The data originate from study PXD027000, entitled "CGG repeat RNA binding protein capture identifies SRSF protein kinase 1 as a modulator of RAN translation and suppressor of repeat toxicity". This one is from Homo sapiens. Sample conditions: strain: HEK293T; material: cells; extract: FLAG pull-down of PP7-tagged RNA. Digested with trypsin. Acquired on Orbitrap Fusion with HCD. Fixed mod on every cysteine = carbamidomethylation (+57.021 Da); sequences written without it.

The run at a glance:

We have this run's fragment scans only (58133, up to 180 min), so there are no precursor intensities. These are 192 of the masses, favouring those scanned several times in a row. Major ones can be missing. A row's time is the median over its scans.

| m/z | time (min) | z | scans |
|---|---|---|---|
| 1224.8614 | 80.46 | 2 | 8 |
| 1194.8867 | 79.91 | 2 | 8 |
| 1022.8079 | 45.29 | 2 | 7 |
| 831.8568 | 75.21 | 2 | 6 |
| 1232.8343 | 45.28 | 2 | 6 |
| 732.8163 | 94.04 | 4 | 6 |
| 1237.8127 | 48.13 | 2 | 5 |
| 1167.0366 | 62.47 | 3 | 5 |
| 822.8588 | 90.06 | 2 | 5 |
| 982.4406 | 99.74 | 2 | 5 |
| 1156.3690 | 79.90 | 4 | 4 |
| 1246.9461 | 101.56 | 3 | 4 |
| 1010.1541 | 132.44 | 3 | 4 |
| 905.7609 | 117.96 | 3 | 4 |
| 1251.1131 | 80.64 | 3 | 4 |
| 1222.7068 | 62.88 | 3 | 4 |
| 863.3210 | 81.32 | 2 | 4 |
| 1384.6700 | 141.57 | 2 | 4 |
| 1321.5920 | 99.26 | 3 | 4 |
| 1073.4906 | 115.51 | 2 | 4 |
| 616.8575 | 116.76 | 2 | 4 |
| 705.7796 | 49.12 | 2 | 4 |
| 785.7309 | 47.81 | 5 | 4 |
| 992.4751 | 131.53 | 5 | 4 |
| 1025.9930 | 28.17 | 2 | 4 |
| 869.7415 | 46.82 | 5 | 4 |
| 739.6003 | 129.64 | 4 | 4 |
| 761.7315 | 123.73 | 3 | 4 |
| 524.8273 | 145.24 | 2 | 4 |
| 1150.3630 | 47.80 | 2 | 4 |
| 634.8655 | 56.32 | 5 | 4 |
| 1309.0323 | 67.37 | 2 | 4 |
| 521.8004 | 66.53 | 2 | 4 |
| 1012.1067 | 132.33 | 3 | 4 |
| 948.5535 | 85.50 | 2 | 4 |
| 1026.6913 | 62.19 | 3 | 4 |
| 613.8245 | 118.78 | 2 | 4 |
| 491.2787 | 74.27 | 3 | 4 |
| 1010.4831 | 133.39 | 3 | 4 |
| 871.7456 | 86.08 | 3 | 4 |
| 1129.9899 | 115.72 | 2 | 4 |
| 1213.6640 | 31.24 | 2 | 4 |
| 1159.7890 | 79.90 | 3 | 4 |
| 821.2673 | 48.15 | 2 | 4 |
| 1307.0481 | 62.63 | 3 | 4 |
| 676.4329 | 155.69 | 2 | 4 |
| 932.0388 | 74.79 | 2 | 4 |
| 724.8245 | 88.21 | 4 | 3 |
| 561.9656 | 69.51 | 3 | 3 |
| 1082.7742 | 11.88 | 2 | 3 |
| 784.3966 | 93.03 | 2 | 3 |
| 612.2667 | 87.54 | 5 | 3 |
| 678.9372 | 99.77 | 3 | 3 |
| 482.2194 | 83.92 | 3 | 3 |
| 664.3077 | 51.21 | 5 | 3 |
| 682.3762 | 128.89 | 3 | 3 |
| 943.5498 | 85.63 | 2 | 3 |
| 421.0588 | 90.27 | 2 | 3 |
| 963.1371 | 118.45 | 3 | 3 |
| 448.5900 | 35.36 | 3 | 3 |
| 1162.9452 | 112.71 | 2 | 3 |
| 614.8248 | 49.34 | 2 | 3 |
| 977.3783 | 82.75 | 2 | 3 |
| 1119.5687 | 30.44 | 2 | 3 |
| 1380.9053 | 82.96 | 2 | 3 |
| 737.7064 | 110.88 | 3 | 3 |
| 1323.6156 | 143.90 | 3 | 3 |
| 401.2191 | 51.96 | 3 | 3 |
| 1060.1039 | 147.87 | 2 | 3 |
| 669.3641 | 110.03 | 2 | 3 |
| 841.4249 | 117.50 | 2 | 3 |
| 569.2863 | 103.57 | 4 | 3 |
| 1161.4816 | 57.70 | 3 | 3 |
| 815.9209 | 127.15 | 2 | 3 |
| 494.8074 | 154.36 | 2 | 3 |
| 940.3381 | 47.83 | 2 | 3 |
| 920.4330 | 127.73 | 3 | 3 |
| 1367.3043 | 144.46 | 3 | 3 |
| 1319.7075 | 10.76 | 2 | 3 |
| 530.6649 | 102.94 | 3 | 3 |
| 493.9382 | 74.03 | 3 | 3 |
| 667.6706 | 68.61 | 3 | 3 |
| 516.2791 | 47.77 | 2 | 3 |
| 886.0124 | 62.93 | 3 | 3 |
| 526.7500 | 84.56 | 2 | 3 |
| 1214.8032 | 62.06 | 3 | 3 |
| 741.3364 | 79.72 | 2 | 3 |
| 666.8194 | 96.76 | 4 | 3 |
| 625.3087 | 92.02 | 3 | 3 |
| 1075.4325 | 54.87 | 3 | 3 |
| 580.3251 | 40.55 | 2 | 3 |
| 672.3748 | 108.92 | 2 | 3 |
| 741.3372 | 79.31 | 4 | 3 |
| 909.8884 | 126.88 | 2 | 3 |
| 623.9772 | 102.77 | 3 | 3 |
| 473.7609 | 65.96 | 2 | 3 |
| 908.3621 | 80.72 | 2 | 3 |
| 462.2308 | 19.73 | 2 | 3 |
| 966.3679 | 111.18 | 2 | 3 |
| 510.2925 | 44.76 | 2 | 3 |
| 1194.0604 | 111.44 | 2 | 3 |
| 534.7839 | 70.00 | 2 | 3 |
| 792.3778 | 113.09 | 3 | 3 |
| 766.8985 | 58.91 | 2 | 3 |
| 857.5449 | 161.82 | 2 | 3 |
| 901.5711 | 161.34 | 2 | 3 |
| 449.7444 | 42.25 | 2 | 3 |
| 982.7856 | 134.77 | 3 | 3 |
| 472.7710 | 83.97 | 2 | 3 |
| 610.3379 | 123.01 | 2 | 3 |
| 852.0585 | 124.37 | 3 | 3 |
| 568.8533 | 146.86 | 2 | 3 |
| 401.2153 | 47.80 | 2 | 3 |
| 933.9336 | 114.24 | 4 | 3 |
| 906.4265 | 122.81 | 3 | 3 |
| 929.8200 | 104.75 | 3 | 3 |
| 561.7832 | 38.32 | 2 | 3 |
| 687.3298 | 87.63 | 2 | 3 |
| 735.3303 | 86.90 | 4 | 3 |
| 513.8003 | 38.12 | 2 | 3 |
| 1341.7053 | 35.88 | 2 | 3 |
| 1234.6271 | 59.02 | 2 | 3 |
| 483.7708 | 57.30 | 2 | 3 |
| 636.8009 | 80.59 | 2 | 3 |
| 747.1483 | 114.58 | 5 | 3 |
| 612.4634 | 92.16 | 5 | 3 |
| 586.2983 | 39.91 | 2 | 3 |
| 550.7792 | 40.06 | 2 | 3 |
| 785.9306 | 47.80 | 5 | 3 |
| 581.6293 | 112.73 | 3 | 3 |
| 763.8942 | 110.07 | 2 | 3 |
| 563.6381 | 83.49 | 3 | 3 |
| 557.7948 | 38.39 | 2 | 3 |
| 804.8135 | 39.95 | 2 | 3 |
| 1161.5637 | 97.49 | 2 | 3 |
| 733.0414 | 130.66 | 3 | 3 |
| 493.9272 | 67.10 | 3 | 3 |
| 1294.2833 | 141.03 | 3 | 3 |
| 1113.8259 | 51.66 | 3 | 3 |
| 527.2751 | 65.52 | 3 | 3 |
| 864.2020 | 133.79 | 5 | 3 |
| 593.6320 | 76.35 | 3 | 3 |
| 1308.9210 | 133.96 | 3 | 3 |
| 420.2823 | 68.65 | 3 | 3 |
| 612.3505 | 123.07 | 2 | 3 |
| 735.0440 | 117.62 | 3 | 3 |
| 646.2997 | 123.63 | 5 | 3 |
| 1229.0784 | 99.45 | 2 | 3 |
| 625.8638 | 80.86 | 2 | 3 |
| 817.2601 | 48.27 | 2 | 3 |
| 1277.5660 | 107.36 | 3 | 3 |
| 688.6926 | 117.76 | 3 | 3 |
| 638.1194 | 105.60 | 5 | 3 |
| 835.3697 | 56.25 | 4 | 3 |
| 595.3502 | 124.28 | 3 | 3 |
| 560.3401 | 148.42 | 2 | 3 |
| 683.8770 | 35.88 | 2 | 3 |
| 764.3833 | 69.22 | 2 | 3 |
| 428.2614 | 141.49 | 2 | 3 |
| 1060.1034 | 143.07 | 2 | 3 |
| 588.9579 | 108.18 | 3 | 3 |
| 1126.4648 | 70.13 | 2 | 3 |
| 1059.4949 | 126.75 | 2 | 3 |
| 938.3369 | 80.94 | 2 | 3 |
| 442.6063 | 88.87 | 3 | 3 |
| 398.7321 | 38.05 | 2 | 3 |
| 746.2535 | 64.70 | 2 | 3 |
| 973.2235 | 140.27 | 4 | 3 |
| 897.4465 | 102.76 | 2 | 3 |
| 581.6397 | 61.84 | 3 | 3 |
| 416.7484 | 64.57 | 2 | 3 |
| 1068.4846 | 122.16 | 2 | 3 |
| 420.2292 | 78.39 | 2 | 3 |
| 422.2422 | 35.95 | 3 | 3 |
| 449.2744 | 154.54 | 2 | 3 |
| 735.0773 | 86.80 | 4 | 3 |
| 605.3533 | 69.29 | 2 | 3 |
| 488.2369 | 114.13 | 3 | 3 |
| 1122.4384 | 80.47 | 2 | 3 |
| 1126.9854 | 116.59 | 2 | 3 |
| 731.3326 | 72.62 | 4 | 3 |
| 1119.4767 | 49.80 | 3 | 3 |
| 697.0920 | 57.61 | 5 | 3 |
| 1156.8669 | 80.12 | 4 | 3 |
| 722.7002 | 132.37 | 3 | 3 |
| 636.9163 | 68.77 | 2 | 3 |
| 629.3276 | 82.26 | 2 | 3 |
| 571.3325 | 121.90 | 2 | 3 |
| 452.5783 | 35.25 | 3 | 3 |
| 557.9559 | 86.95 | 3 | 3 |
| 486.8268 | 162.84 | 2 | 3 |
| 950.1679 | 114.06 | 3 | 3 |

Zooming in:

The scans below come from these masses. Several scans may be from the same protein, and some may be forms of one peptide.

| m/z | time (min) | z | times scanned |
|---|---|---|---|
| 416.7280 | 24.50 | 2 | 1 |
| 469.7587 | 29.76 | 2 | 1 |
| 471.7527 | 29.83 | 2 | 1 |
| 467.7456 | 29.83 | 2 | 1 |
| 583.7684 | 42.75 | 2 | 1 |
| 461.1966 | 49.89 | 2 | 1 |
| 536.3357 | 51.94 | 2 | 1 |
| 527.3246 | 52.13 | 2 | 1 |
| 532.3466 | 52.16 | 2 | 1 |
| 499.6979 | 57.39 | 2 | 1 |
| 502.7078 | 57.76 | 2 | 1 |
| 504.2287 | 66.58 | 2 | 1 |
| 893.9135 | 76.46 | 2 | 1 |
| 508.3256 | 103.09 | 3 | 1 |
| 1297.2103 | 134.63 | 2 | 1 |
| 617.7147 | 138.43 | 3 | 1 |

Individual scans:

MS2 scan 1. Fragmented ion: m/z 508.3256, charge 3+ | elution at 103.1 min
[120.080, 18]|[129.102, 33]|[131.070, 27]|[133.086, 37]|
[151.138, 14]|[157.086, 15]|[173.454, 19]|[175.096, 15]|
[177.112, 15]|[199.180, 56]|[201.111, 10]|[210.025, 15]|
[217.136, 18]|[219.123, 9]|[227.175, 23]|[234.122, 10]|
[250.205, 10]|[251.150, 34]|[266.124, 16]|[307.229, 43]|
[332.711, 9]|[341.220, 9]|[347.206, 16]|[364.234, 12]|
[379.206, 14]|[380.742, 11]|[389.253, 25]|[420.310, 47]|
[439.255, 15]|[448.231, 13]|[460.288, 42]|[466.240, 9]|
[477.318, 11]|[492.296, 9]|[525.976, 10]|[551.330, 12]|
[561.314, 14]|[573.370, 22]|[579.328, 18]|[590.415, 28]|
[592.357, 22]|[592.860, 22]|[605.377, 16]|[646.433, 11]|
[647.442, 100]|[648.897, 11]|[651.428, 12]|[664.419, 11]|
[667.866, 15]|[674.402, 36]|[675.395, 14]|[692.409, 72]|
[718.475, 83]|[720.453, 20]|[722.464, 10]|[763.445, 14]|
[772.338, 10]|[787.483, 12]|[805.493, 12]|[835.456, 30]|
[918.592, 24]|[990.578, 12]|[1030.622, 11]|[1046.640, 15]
Best candidate: LLIHQSLAGGIIGVK(+4.03) - secure
Protein: Heterogeneous nuclear ribonucleoprotein K (HNRNPK, P61978)
Peak assignments: 151.14 = y1; 250.21 = y2; 307.23 = y3; 420.31 = y4; 590.42 = y6; 647.44 = y7; 718.48 = y8; 918.59 = y10; 1046.64 = y11; 592.36 = y12(2+); 648.90 = y13(2+); 227.18 = b2; 477.32 = b4; 605.38 = b5; 692.41 = b6; 805.49 = b7; 990.58 = b10; 674.40 = b6-H2O; 787.48 = b7-H2O; 199.18 = a2; 251.15 = int. IH; 266.12 = int. HQ; 341.22 = int. GGII; 364.23 = int. LIH; 379.21 = int. IHQ; 466.24 = int. IHQS; 492.30 = int. LIHQ; 592.86 = y12(2+) isotope

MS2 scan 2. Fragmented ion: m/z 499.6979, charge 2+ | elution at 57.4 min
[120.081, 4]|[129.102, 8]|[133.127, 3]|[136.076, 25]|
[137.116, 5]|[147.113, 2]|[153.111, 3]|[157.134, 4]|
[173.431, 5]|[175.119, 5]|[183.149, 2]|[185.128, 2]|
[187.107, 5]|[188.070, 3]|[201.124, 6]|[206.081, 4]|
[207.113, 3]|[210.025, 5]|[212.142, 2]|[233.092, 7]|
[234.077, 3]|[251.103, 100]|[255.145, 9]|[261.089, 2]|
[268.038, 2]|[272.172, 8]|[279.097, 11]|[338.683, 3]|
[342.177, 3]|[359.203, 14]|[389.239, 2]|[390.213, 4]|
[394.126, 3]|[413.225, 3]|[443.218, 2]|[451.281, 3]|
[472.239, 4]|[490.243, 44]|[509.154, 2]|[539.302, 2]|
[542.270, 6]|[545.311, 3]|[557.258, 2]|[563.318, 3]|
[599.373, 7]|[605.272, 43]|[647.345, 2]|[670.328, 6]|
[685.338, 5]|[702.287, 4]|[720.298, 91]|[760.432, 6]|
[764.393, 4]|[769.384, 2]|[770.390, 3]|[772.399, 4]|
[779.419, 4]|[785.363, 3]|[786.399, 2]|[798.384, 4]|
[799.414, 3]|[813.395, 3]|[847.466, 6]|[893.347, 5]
Best candidate: DYDDMSPR - secure
Protein: Heterogeneous nuclear ribonucleoprotein K (HNRNPK, P61978)
Peak assignments: 175.12 = y1; 272.17 = y2; 359.20 = y3; 490.24 = y4; 605.27 = y5; 720.30 = y6; 279.10 = b2; 394.13 = b3; 509.15 = b4; 255.15 = y2-NH3; 342.18 = y3-NH3; 472.24 = y4-H2O; 702.29 = y6-H2O; 261.09 = b2-H2O; 251.10 = a2; 136.08 = immonium Y

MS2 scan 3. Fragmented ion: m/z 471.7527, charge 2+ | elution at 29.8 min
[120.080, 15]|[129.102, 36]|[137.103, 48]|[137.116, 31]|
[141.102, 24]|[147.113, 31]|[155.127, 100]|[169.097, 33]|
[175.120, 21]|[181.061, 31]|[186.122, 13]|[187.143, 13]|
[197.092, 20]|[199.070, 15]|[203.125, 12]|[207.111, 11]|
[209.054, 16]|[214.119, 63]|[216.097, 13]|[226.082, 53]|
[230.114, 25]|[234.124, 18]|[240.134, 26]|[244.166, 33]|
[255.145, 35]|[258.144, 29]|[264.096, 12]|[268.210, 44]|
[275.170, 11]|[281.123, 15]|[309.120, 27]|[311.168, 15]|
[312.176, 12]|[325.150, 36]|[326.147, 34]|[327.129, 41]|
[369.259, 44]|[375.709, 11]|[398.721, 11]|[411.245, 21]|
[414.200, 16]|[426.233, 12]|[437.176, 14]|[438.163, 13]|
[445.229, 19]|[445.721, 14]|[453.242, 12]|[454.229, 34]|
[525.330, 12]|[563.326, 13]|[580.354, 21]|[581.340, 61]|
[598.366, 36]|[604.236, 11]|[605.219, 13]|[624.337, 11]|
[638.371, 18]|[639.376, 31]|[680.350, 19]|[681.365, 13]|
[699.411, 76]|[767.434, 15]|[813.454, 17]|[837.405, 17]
Best candidate: ENTQTTIK(+8.01) - secure
Protein: Heterogeneous nuclear ribonucleoprotein K (HNRNPK, P61978)
Peak assignments: 155.13 = y1; 268.21 = y2; 369.26 = y3; 598.37 = y5; 699.41 = y6; 813.45 = y7; 137.12 = y1-H2O; 580.35 = y5-H2O; 581.34 = y5-NH3; 398.72 = y7-NH3(2+); 226.08 = b2-H2O; 327.13 = b3-H2O; 216.10 = a2

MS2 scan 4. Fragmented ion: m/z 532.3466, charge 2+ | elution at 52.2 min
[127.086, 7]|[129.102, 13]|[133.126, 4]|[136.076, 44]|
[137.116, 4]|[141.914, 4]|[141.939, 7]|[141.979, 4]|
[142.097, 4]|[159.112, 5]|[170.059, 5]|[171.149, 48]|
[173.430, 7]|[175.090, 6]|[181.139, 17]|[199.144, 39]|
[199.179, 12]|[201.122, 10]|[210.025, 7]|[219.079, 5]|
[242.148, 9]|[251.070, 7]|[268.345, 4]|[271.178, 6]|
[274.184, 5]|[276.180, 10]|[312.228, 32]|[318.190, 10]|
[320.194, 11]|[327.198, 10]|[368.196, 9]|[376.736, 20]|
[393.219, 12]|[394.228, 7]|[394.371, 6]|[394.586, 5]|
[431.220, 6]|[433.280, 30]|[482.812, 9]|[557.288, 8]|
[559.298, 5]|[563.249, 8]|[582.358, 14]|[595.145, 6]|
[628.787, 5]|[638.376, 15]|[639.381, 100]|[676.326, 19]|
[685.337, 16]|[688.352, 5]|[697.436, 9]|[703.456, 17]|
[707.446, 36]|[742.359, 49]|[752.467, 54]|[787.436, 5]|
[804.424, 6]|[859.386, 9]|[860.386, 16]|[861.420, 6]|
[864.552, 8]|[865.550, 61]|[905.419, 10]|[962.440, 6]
Best candidate: VVLIGGK(+4.03)PDR(+6.02) - secure
Protein: Heterogeneous nuclear ribonucleoprotein K (HNRNPK, P61978)
Peak assignments: 181.14 = y1; 393.22 = y3; 582.36 = y5; 639.38 = y6; 320.19 = y6(2+); 752.47 = y7; 376.74 = y7(2+); 865.55 = y8; 433.28 = y8(2+); 482.81 = y9(2+); 199.14 = b2; 312.23 = b3; 171.15 = a2

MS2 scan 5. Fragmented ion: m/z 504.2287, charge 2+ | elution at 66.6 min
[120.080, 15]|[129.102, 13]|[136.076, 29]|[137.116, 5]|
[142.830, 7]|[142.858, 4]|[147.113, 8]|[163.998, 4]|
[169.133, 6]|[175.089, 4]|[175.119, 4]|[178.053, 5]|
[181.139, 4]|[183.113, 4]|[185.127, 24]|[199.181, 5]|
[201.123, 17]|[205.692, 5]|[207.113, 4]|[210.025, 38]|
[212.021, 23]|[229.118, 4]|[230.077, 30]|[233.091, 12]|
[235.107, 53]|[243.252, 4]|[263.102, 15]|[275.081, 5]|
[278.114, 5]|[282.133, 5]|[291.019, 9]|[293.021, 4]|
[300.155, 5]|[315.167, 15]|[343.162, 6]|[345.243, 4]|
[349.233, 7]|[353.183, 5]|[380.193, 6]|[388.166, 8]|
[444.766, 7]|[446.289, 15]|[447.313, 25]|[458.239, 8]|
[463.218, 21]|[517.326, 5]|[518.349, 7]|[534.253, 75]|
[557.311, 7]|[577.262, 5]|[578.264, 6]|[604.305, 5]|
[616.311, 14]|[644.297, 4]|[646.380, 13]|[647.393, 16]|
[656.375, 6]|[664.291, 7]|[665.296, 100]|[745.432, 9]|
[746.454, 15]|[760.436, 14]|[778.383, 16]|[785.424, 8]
Best candidate: GGDLMAYDR(+10.01) - secure
Protein: Heterogeneous nuclear ribonucleoprotein K (HNRNPK, P61978)
Peak assignments: 185.13 = y1; 300.16 = y2; 463.22 = y3; 534.25 = y4; 665.30 = y5; 778.38 = y6; 230.08 = b3; 343.16 = b4; 315.17 = a4; 136.08 = immonium Y

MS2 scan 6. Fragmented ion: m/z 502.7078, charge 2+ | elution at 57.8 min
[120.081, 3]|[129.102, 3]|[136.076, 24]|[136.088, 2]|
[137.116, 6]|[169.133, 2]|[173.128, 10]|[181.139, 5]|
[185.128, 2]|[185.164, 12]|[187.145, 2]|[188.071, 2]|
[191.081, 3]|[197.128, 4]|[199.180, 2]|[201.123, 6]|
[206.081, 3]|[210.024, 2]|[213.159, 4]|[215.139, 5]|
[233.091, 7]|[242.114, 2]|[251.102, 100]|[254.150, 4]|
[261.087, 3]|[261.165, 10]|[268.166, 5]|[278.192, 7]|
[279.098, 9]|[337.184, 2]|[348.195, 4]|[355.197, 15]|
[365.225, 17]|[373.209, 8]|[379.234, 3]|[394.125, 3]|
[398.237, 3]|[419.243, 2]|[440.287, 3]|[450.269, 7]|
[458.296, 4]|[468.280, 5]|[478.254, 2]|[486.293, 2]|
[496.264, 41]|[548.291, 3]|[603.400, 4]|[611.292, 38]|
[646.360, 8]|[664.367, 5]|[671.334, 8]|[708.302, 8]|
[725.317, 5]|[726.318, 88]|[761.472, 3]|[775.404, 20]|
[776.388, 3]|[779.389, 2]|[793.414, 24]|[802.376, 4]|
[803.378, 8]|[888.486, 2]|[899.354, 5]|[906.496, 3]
Compared with scan 2, this peptide measures about 6.02 Da heavier. The peaks in common include that scan's b2 and b3. Moved by the same mass: scan 2's y1 to 181.14, y2 to 278.19, y3 to 365.23, y4 to 496.26, y5 to 611.29.
Best candidate: DYDDMSPR(+6.02) - secure
Protein: Heterogeneous nuclear ribonucleoprotein K (HNRNPK, P61978)
Peak assignments: 181.14 = y1; 278.19 = y2; 365.23 = y3; 496.26 = y4; 611.29 = y5; 726.32 = y6; 279.10 = b2; 394.13 = b3; 261.17 = y2-NH3; 348.20 = y3-NH3; 478.25 = y4-H2O; 708.30 = y6-H2O; 261.09 = b2-H2O; 251.10 = a2; 136.08 = immonium Y

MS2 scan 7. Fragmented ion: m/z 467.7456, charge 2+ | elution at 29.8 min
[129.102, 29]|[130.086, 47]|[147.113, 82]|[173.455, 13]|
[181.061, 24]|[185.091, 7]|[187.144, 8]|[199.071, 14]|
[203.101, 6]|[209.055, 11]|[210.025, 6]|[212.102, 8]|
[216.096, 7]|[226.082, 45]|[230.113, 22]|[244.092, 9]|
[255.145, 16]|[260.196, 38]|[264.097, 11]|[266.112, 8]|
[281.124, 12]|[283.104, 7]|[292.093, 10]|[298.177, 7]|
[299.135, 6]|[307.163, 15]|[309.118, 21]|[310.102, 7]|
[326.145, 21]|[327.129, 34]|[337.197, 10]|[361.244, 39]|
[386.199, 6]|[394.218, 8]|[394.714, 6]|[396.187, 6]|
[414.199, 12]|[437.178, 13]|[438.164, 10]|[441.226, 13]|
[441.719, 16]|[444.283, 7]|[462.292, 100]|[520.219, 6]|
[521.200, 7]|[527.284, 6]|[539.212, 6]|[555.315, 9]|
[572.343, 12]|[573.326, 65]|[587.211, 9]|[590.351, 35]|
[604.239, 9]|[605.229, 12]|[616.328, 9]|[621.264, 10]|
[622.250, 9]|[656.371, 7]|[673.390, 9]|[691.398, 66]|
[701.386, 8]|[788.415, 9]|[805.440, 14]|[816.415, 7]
Compared with scan 3, the neutral mass is about 8.01 Da lighter. Moved by the same mass: scan 3's y1 to 147.11, y2 to 260.20, y3 to 361.24, y5 to 590.35, y6 to 691.40.
Best candidate: ENTQTTIK - secure
Protein: Heterogeneous nuclear ribonucleoprotein K (HNRNPK, P61978)
Peak assignments: 147.11 = y1; 260.20 = y2; 361.24 = y3; 462.29 = y4; 590.35 = y5; 691.40 = y6; 805.44 = y7; 244.09 = b2; 129.10 = y1-H2O; 130.09 = y1-NH3; 444.28 = y4-H2O; 572.34 = y5-H2O; 573.33 = y5-NH3; 673.39 = y6-H2O; 337.20 = y6-H2O(2+); 788.42 = y7-NH3; 394.22 = y7-H2O(2+); 394.71 = y7-NH3(2+); 226.08 = b2-H2O; 327.13 = b3-H2O; 216.10 = a2; 185.09 = int. TT-H2O; 203.10 = int. TT; 212.10 = int. TQ-H2O; 230.11 = int. TQ

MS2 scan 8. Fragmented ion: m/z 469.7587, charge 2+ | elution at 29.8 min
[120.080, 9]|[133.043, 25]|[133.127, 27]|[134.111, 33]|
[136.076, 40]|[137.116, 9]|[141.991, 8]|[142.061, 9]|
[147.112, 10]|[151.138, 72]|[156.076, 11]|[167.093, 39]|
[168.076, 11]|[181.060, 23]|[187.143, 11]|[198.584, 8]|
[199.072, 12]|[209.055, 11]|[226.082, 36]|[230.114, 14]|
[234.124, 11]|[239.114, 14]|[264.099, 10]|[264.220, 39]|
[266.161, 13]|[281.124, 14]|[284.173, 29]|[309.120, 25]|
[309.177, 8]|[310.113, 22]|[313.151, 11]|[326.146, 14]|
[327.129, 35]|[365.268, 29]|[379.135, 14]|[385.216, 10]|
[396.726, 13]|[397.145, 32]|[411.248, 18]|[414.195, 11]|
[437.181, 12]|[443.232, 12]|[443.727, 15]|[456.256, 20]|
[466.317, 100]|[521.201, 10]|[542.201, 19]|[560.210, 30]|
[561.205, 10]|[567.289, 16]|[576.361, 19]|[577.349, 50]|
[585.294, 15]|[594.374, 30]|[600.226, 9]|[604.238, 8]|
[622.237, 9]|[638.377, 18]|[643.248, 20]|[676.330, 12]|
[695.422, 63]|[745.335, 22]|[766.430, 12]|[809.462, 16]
Against scan 7, the neutral mass is about 4.03 Da heavier. Shifted by that mass: that scan's y1 to 151.14, y2 to 264.22, y3 to 365.27, y4 to 466.32, y5 to 594.37.
Best candidate: ENTQTTIK(+4.03) - secure
Protein: Heterogeneous nuclear ribonucleoprotein K (HNRNPK, P61978)
Peak assignments: 151.14 = y1; 264.22 = y2; 365.27 = y3; 466.32 = y4; 594.37 = y5; 695.42 = y6; 809.46 = y7; 133.13 = y1-H2O; 134.11 = y1-NH3; 576.36 = y5-H2O; 577.35 = y5-NH3; 396.73 = y7-NH3(2+); 226.08 = b2-H2O; 327.13 = b3-H2O; 230.11 = int. TQ

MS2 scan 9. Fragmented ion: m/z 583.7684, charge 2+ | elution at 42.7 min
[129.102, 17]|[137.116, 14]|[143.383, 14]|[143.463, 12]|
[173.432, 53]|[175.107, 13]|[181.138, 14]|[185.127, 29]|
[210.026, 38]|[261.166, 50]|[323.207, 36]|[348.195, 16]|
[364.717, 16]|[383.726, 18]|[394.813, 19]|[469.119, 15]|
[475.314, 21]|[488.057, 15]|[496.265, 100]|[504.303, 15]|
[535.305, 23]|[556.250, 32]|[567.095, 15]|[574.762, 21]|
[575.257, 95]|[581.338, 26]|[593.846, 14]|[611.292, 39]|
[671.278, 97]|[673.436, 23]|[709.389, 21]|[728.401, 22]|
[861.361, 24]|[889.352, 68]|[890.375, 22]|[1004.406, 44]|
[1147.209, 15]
Against scan 6, this peptide measures about 162.12 Da heavier. The peaks in common include scan 6's y1, y4 and y5. Shifted by that mass: that scan's b3 to 556.25 (b4 here).
Best candidate: R(+6.02)DYDDMSPR(+6.02) - secure
Protein: Heterogeneous nuclear ribonucleoprotein K (HNRNPK, P61978)
Peak assignments: 181.14 = y1; 496.27 = y4; 611.29 = y5; 1004.41 = y8; 556.25 = b4; 671.28 = b5; 889.35 = b7; 261.17 = y2-NH3; 348.20 = y3-NH3; 574.76 = prec-H2O(2+); 575.26 = prec-NH3(2+)

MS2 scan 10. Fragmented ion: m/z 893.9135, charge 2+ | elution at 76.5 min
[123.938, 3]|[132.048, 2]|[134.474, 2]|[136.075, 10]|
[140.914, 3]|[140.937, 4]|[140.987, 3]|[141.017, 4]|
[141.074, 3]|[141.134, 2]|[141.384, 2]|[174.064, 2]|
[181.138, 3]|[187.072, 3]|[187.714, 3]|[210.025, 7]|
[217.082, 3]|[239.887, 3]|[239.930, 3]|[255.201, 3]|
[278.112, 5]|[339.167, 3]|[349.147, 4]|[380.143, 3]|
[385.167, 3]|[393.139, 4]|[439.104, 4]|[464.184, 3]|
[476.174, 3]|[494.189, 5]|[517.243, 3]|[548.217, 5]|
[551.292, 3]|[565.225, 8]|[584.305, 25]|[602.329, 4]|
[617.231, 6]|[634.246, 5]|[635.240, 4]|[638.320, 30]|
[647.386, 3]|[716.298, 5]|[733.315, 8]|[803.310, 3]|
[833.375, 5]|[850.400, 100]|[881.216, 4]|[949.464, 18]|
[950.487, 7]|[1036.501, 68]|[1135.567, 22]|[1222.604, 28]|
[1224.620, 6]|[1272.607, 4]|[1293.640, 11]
Best candidate: TDYNASVSVPDSSGPER(+6.02) - secure
Protein: Heterogeneous nuclear ribonucleoprotein K (HNRNPK, P61978)
Peak assignments: 181.14 = y1; 551.29 = y5; 638.32 = y6; 850.40 = y8; 949.46 = y9; 1036.50 = y10; 1135.57 = y11; 1222.60 = y12; 1293.64 = y13; 217.08 = b2; 380.14 = b3; 494.19 = b4; 565.23 = b5; 833.38 = y8-NH3; 476.17 = b4-H2O; 634.25 = b6-H2O; 733.32 = b7-H2O; 278.11 = int. YN; 393.14 = int. DYN; 136.08 = immonium Y

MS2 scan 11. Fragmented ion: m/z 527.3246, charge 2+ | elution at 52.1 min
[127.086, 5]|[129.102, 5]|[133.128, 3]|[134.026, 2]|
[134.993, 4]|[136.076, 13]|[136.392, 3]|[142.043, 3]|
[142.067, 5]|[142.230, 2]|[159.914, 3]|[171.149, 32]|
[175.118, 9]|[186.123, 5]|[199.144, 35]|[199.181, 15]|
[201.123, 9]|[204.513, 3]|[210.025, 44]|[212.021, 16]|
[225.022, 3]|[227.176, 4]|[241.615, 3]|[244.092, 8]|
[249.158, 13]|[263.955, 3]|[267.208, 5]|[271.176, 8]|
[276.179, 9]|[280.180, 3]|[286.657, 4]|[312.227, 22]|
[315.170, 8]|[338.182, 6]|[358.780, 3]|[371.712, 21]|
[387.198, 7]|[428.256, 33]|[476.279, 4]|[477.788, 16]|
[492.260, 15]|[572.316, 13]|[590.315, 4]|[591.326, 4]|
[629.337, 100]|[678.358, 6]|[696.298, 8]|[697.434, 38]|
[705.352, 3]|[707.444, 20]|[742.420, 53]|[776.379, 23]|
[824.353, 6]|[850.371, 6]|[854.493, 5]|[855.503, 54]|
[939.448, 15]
Against scan 4, the neutral mass is about 10.04 Da lighter. Recurring here: that scan's b2 and b3. Moved by the same mass, divided by the ion's charge: that scan's y5 to 572.32, y6 to 629.34, y6(2+) to 315.17, y7 to 742.42, y7(2+) to 371.71.
Best candidate: VVLIGGKPDR - secure
Protein: Heterogeneous nuclear ribonucleoprotein K (HNRNPK, P61978)
Peak assignments: 175.12 = y1; 387.20 = y3; 572.32 = y5; 286.66 = y5(2+); 629.34 = y6; 315.17 = y6(2+); 742.42 = y7; 371.71 = y7(2+); 855.50 = y8; 428.26 = y8(2+); 477.79 = y9(2+); 199.14 = b2; 312.23 = b3; 171.15 = a2; 186.12 = int. GK; 199.18 = int. LI-CO; 227.18 = int. LI

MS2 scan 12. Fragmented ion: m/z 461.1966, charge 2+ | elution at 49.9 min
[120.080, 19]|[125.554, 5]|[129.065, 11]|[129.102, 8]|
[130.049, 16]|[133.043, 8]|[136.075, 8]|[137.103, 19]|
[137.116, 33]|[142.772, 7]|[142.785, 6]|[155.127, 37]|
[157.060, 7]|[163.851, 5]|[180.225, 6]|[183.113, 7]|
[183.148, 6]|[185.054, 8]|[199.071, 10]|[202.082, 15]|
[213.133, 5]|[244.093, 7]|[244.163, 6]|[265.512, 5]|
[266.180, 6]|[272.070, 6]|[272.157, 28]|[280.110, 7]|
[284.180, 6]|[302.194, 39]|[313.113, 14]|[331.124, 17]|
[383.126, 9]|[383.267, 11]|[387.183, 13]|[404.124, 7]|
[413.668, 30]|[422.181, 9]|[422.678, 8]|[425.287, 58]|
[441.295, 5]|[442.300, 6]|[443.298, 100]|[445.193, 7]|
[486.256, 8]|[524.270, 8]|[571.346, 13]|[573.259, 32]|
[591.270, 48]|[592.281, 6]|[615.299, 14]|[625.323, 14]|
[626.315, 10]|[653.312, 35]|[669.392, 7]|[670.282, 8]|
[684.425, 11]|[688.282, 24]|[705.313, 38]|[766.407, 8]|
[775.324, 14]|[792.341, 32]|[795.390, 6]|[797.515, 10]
Best candidate: ENSFECK(+8.01) - probable
Protein: Zinc finger protein 331 (ZNF331, Q9NQX6)
Peak assignments: 155.13 = y1; 591.27 = y4; 792.34 = y6; 244.09 = b2; 331.12 = b3; 137.12 = y1-H2O; 573.26 = y4-H2O; 775.32 = y6-NH3; 313.11 = b3-H2O; 120.08 = immonium F; 133.04 = immonium C(cam)

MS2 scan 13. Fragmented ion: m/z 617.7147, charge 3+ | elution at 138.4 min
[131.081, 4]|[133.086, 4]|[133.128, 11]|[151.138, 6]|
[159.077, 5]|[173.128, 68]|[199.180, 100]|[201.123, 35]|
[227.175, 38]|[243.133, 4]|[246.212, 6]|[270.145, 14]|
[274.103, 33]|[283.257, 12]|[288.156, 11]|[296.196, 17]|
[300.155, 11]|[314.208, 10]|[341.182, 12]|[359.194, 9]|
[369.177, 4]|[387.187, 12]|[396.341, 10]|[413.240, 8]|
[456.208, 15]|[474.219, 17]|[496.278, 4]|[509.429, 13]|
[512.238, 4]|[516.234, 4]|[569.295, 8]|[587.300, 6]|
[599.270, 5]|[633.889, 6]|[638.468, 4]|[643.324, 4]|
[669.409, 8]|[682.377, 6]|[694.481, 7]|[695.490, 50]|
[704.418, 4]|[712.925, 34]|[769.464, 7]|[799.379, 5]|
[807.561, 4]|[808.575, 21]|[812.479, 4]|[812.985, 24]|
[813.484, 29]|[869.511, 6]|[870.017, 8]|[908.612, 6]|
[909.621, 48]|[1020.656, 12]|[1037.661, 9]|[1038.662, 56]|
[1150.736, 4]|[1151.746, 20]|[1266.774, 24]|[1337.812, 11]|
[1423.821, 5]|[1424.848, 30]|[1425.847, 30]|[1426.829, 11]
Best candidate: ILSISADIETIGEILK(+4.03)K(+4.03) - secure
Protein: Heterogeneous nuclear ribonucleoprotein K (HNRNPK, P61978)
Peak assignments: 151.14 = y1; 283.26 = y2; 396.34 = y3; 509.43 = y4; 638.47 = y5; 695.49 = y6; 808.58 = y7; 909.62 = y8; 1038.66 = y9; 1151.75 = y10; 1266.77 = y11; 633.89 = y11(2+); 1337.81 = y12; 669.41 = y12(2+); 1424.85 = y13; 712.93 = y13(2+); 769.46 = y14(2+); 812.99 = y15(2+); 227.18 = b2; 314.21 = b3; 133.13 = y1-H2O; 1020.66 = y9-H2O; 704.42 = y13-NH3(2+); 296.20 = b3-H2O; 682.38 = b7-H2O; 199.18 = a2; 131.08 = int. SA-CO; 159.08 = int. SA; 173.13 = int. LS-CO; 201.12 = int. LS; 243.13 = int. IE; 246.21 = int. LK(+4.03); 270.15 = int. SIS-H2O; 274.10 = int. SAD; 288.16 = int. SIS; 300.16 = int. ADI; 359.19 = int. SISA; 387.19 = int. ISAD; 413.24 = int. IGEI; 813.48 = y15(2+) isotope; 1425.85 = y13 isotope

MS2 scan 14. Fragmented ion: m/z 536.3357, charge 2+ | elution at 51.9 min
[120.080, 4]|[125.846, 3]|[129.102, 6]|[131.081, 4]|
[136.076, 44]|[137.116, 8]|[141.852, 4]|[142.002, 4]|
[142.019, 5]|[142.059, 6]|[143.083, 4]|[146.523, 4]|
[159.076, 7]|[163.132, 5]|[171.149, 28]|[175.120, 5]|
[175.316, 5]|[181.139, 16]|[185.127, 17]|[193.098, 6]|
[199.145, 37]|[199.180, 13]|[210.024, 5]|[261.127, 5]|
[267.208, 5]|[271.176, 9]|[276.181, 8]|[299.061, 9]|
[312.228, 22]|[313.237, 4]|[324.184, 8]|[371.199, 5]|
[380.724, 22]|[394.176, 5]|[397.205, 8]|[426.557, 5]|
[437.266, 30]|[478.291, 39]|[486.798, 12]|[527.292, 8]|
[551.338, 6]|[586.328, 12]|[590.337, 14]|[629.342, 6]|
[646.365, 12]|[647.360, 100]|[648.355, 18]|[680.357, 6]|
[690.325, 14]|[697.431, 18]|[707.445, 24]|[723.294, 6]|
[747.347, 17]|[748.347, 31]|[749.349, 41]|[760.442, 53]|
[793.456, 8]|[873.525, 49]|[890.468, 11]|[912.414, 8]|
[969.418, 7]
Relative to scan 11, the neutral mass is about 18.02 Da heavier. The peaks in common include that scan's b2 and b3. Moved by the same mass, divided by the ion's charge: that scan's y5 to 590.34, y6 to 647.36, y6(2+) to 324.18, y7 to 760.44, y7(2+) to 380.72.
Best candidate: VVLIGGK(+8.01)PDR(+10.01) - secure
Protein: Heterogeneous nuclear ribonucleoprotein K (HNRNPK, P61978)
Peak assignments: 185.13 = y1; 397.21 = y3; 590.34 = y5; 647.36 = y6; 324.18 = y6(2+); 760.44 = y7; 380.72 = y7(2+); 873.53 = y8; 437.27 = y8(2+); 486.80 = y9(2+); 199.15 = b2; 312.23 = b3; 629.34 = y6-H2O; 478.29 = y9-NH3(2+); 171.15 = a2

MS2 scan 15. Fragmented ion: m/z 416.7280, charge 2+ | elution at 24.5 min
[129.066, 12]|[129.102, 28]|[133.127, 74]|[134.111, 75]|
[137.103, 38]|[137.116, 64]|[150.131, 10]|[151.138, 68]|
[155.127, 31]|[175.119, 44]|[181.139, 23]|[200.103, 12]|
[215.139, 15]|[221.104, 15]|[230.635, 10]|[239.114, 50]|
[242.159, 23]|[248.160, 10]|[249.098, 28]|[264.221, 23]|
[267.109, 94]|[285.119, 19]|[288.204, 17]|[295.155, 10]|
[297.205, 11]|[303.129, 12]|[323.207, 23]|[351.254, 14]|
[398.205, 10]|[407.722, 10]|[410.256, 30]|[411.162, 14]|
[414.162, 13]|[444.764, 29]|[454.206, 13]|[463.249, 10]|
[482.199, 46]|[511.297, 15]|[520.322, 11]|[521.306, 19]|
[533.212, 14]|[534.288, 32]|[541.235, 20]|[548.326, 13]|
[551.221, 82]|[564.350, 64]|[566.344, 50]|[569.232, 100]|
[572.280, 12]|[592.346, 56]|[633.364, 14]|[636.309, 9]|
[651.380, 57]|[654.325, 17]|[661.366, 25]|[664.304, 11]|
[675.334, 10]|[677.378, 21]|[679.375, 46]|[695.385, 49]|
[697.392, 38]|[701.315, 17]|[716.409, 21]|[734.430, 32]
Best candidate: HESGASIK(+4.03) - secure
Protein: Heterogeneous nuclear ribonucleoprotein K (HNRNPK, P61978)
Peak assignments: 151.14 = y1; 264.22 = y2; 351.25 = y3; 566.34 = y6; 695.39 = y7; 267.11 = b2; 411.16 = b4; 482.20 = b5; 569.23 = b6; 285.12 = b6(2+); 133.13 = y1-H2O; 134.11 = y1-NH3; 677.38 = y7-H2O; 249.10 = b2-H2O; 551.22 = b6-H2O; 664.30 = b7-H2O; 239.11 = a2; 454.21 = a5; 541.24 = a6; 407.72 = prec-H2O(2+); 129.07 = int. GA; 303.13 = int. SGAS

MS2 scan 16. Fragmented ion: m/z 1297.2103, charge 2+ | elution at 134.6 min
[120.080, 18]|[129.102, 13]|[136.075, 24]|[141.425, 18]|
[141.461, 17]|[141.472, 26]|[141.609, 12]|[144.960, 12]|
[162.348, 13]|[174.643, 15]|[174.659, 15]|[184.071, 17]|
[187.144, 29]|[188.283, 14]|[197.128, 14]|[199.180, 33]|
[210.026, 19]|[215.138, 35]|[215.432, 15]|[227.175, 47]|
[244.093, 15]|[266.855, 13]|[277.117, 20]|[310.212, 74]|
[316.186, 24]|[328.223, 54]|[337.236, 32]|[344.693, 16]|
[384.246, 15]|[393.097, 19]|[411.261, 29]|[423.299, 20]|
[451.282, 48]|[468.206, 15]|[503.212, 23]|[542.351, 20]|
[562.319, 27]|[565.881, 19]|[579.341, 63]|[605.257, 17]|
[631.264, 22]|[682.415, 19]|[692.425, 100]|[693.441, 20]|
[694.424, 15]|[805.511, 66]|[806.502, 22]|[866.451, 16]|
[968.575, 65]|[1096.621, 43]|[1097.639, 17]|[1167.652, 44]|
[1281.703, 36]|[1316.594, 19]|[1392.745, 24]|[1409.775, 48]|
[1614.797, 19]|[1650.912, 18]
Best candidate: IITITGTQDQIQNAQYLLQNSVK(+4.03) - secure
Protein: Heterogeneous nuclear ribonucleoprotein K (HNRNPK, P61978)
Peak assignments: 337.24 = y3; 451.28 = y4; 579.34 = y5; 692.43 = y6; 805.51 = y7; 968.58 = y8; 1096.62 = y9; 1167.65 = y10; 1281.70 = y11; 1409.78 = y12; 1650.91 = y14; 227.18 = b2; 328.22 = b3; 542.35 = b5; 562.32 = y5-NH3; 1392.75 = y12-NH3; 310.21 = b3-H2O; 423.30 = b4-H2O; 682.42 = b7-H2O; 199.18 = a2; 187.14 = int. IT-CO; 197.13 = int. IT-H2O; 215.14 = int. IT; 244.09 = int. QD; 316.19 = int. TIT; 136.08 = immonium Y

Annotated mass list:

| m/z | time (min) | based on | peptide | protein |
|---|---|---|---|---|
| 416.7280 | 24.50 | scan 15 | HESGASIK(+4.03) | HNRNPK |
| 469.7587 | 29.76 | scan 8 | ENTQTTIK(+4.03) | HNRNPK |
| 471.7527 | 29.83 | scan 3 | ENTQTTIK(+8.01) | HNRNPK |
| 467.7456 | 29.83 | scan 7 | ENTQTTIK | HNRNPK |
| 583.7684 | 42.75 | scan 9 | R(+6.02)DYDDMSPR(+6.02) | HNRNPK |
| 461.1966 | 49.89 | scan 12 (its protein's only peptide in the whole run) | ENSFECK(+8.01) | ZNF331 (rests on one peptide) |
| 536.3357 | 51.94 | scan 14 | VVLIGGK(+8.01)PDR(+10.01) | HNRNPK |
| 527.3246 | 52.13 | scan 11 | VVLIGGKPDR | HNRNPK |
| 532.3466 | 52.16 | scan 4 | VVLIGGK(+4.03)PDR(+6.02) | HNRNPK |
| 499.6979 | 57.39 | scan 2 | DYDDMSPR | HNRNPK |
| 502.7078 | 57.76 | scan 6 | DYDDMSPR(+6.02) | HNRNPK |
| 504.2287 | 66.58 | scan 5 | GGDLMAYDR(+10.01) | HNRNPK |
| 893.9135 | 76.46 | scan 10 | TDYNASVSVPDSSGPER(+6.02) | HNRNPK |
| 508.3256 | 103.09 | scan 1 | LLIHQSLAGGIIGVK(+4.03) | HNRNPK |
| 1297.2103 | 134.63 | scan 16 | IITITGTQDQIQNAQYLLQNSVK(+4.03) | HNRNPK |
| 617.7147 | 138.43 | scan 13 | ILSISADIETIGEILK(+4.03)K(+4.03) | HNRNPK |

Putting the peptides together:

- Scans 1, 2, 3, 4, 5, 6, 7, 8, 9, 10, 11, 13, 14, 15 and 16: 10 peptides of Heterogeneous nuclear ribonucleoprotein K (HNRNPK, P61978). These scans cover residues 70-103, 149-163, 172-179, 192-201, 278-286, 317-325, 415-422 and 434-456 of its 463 residues.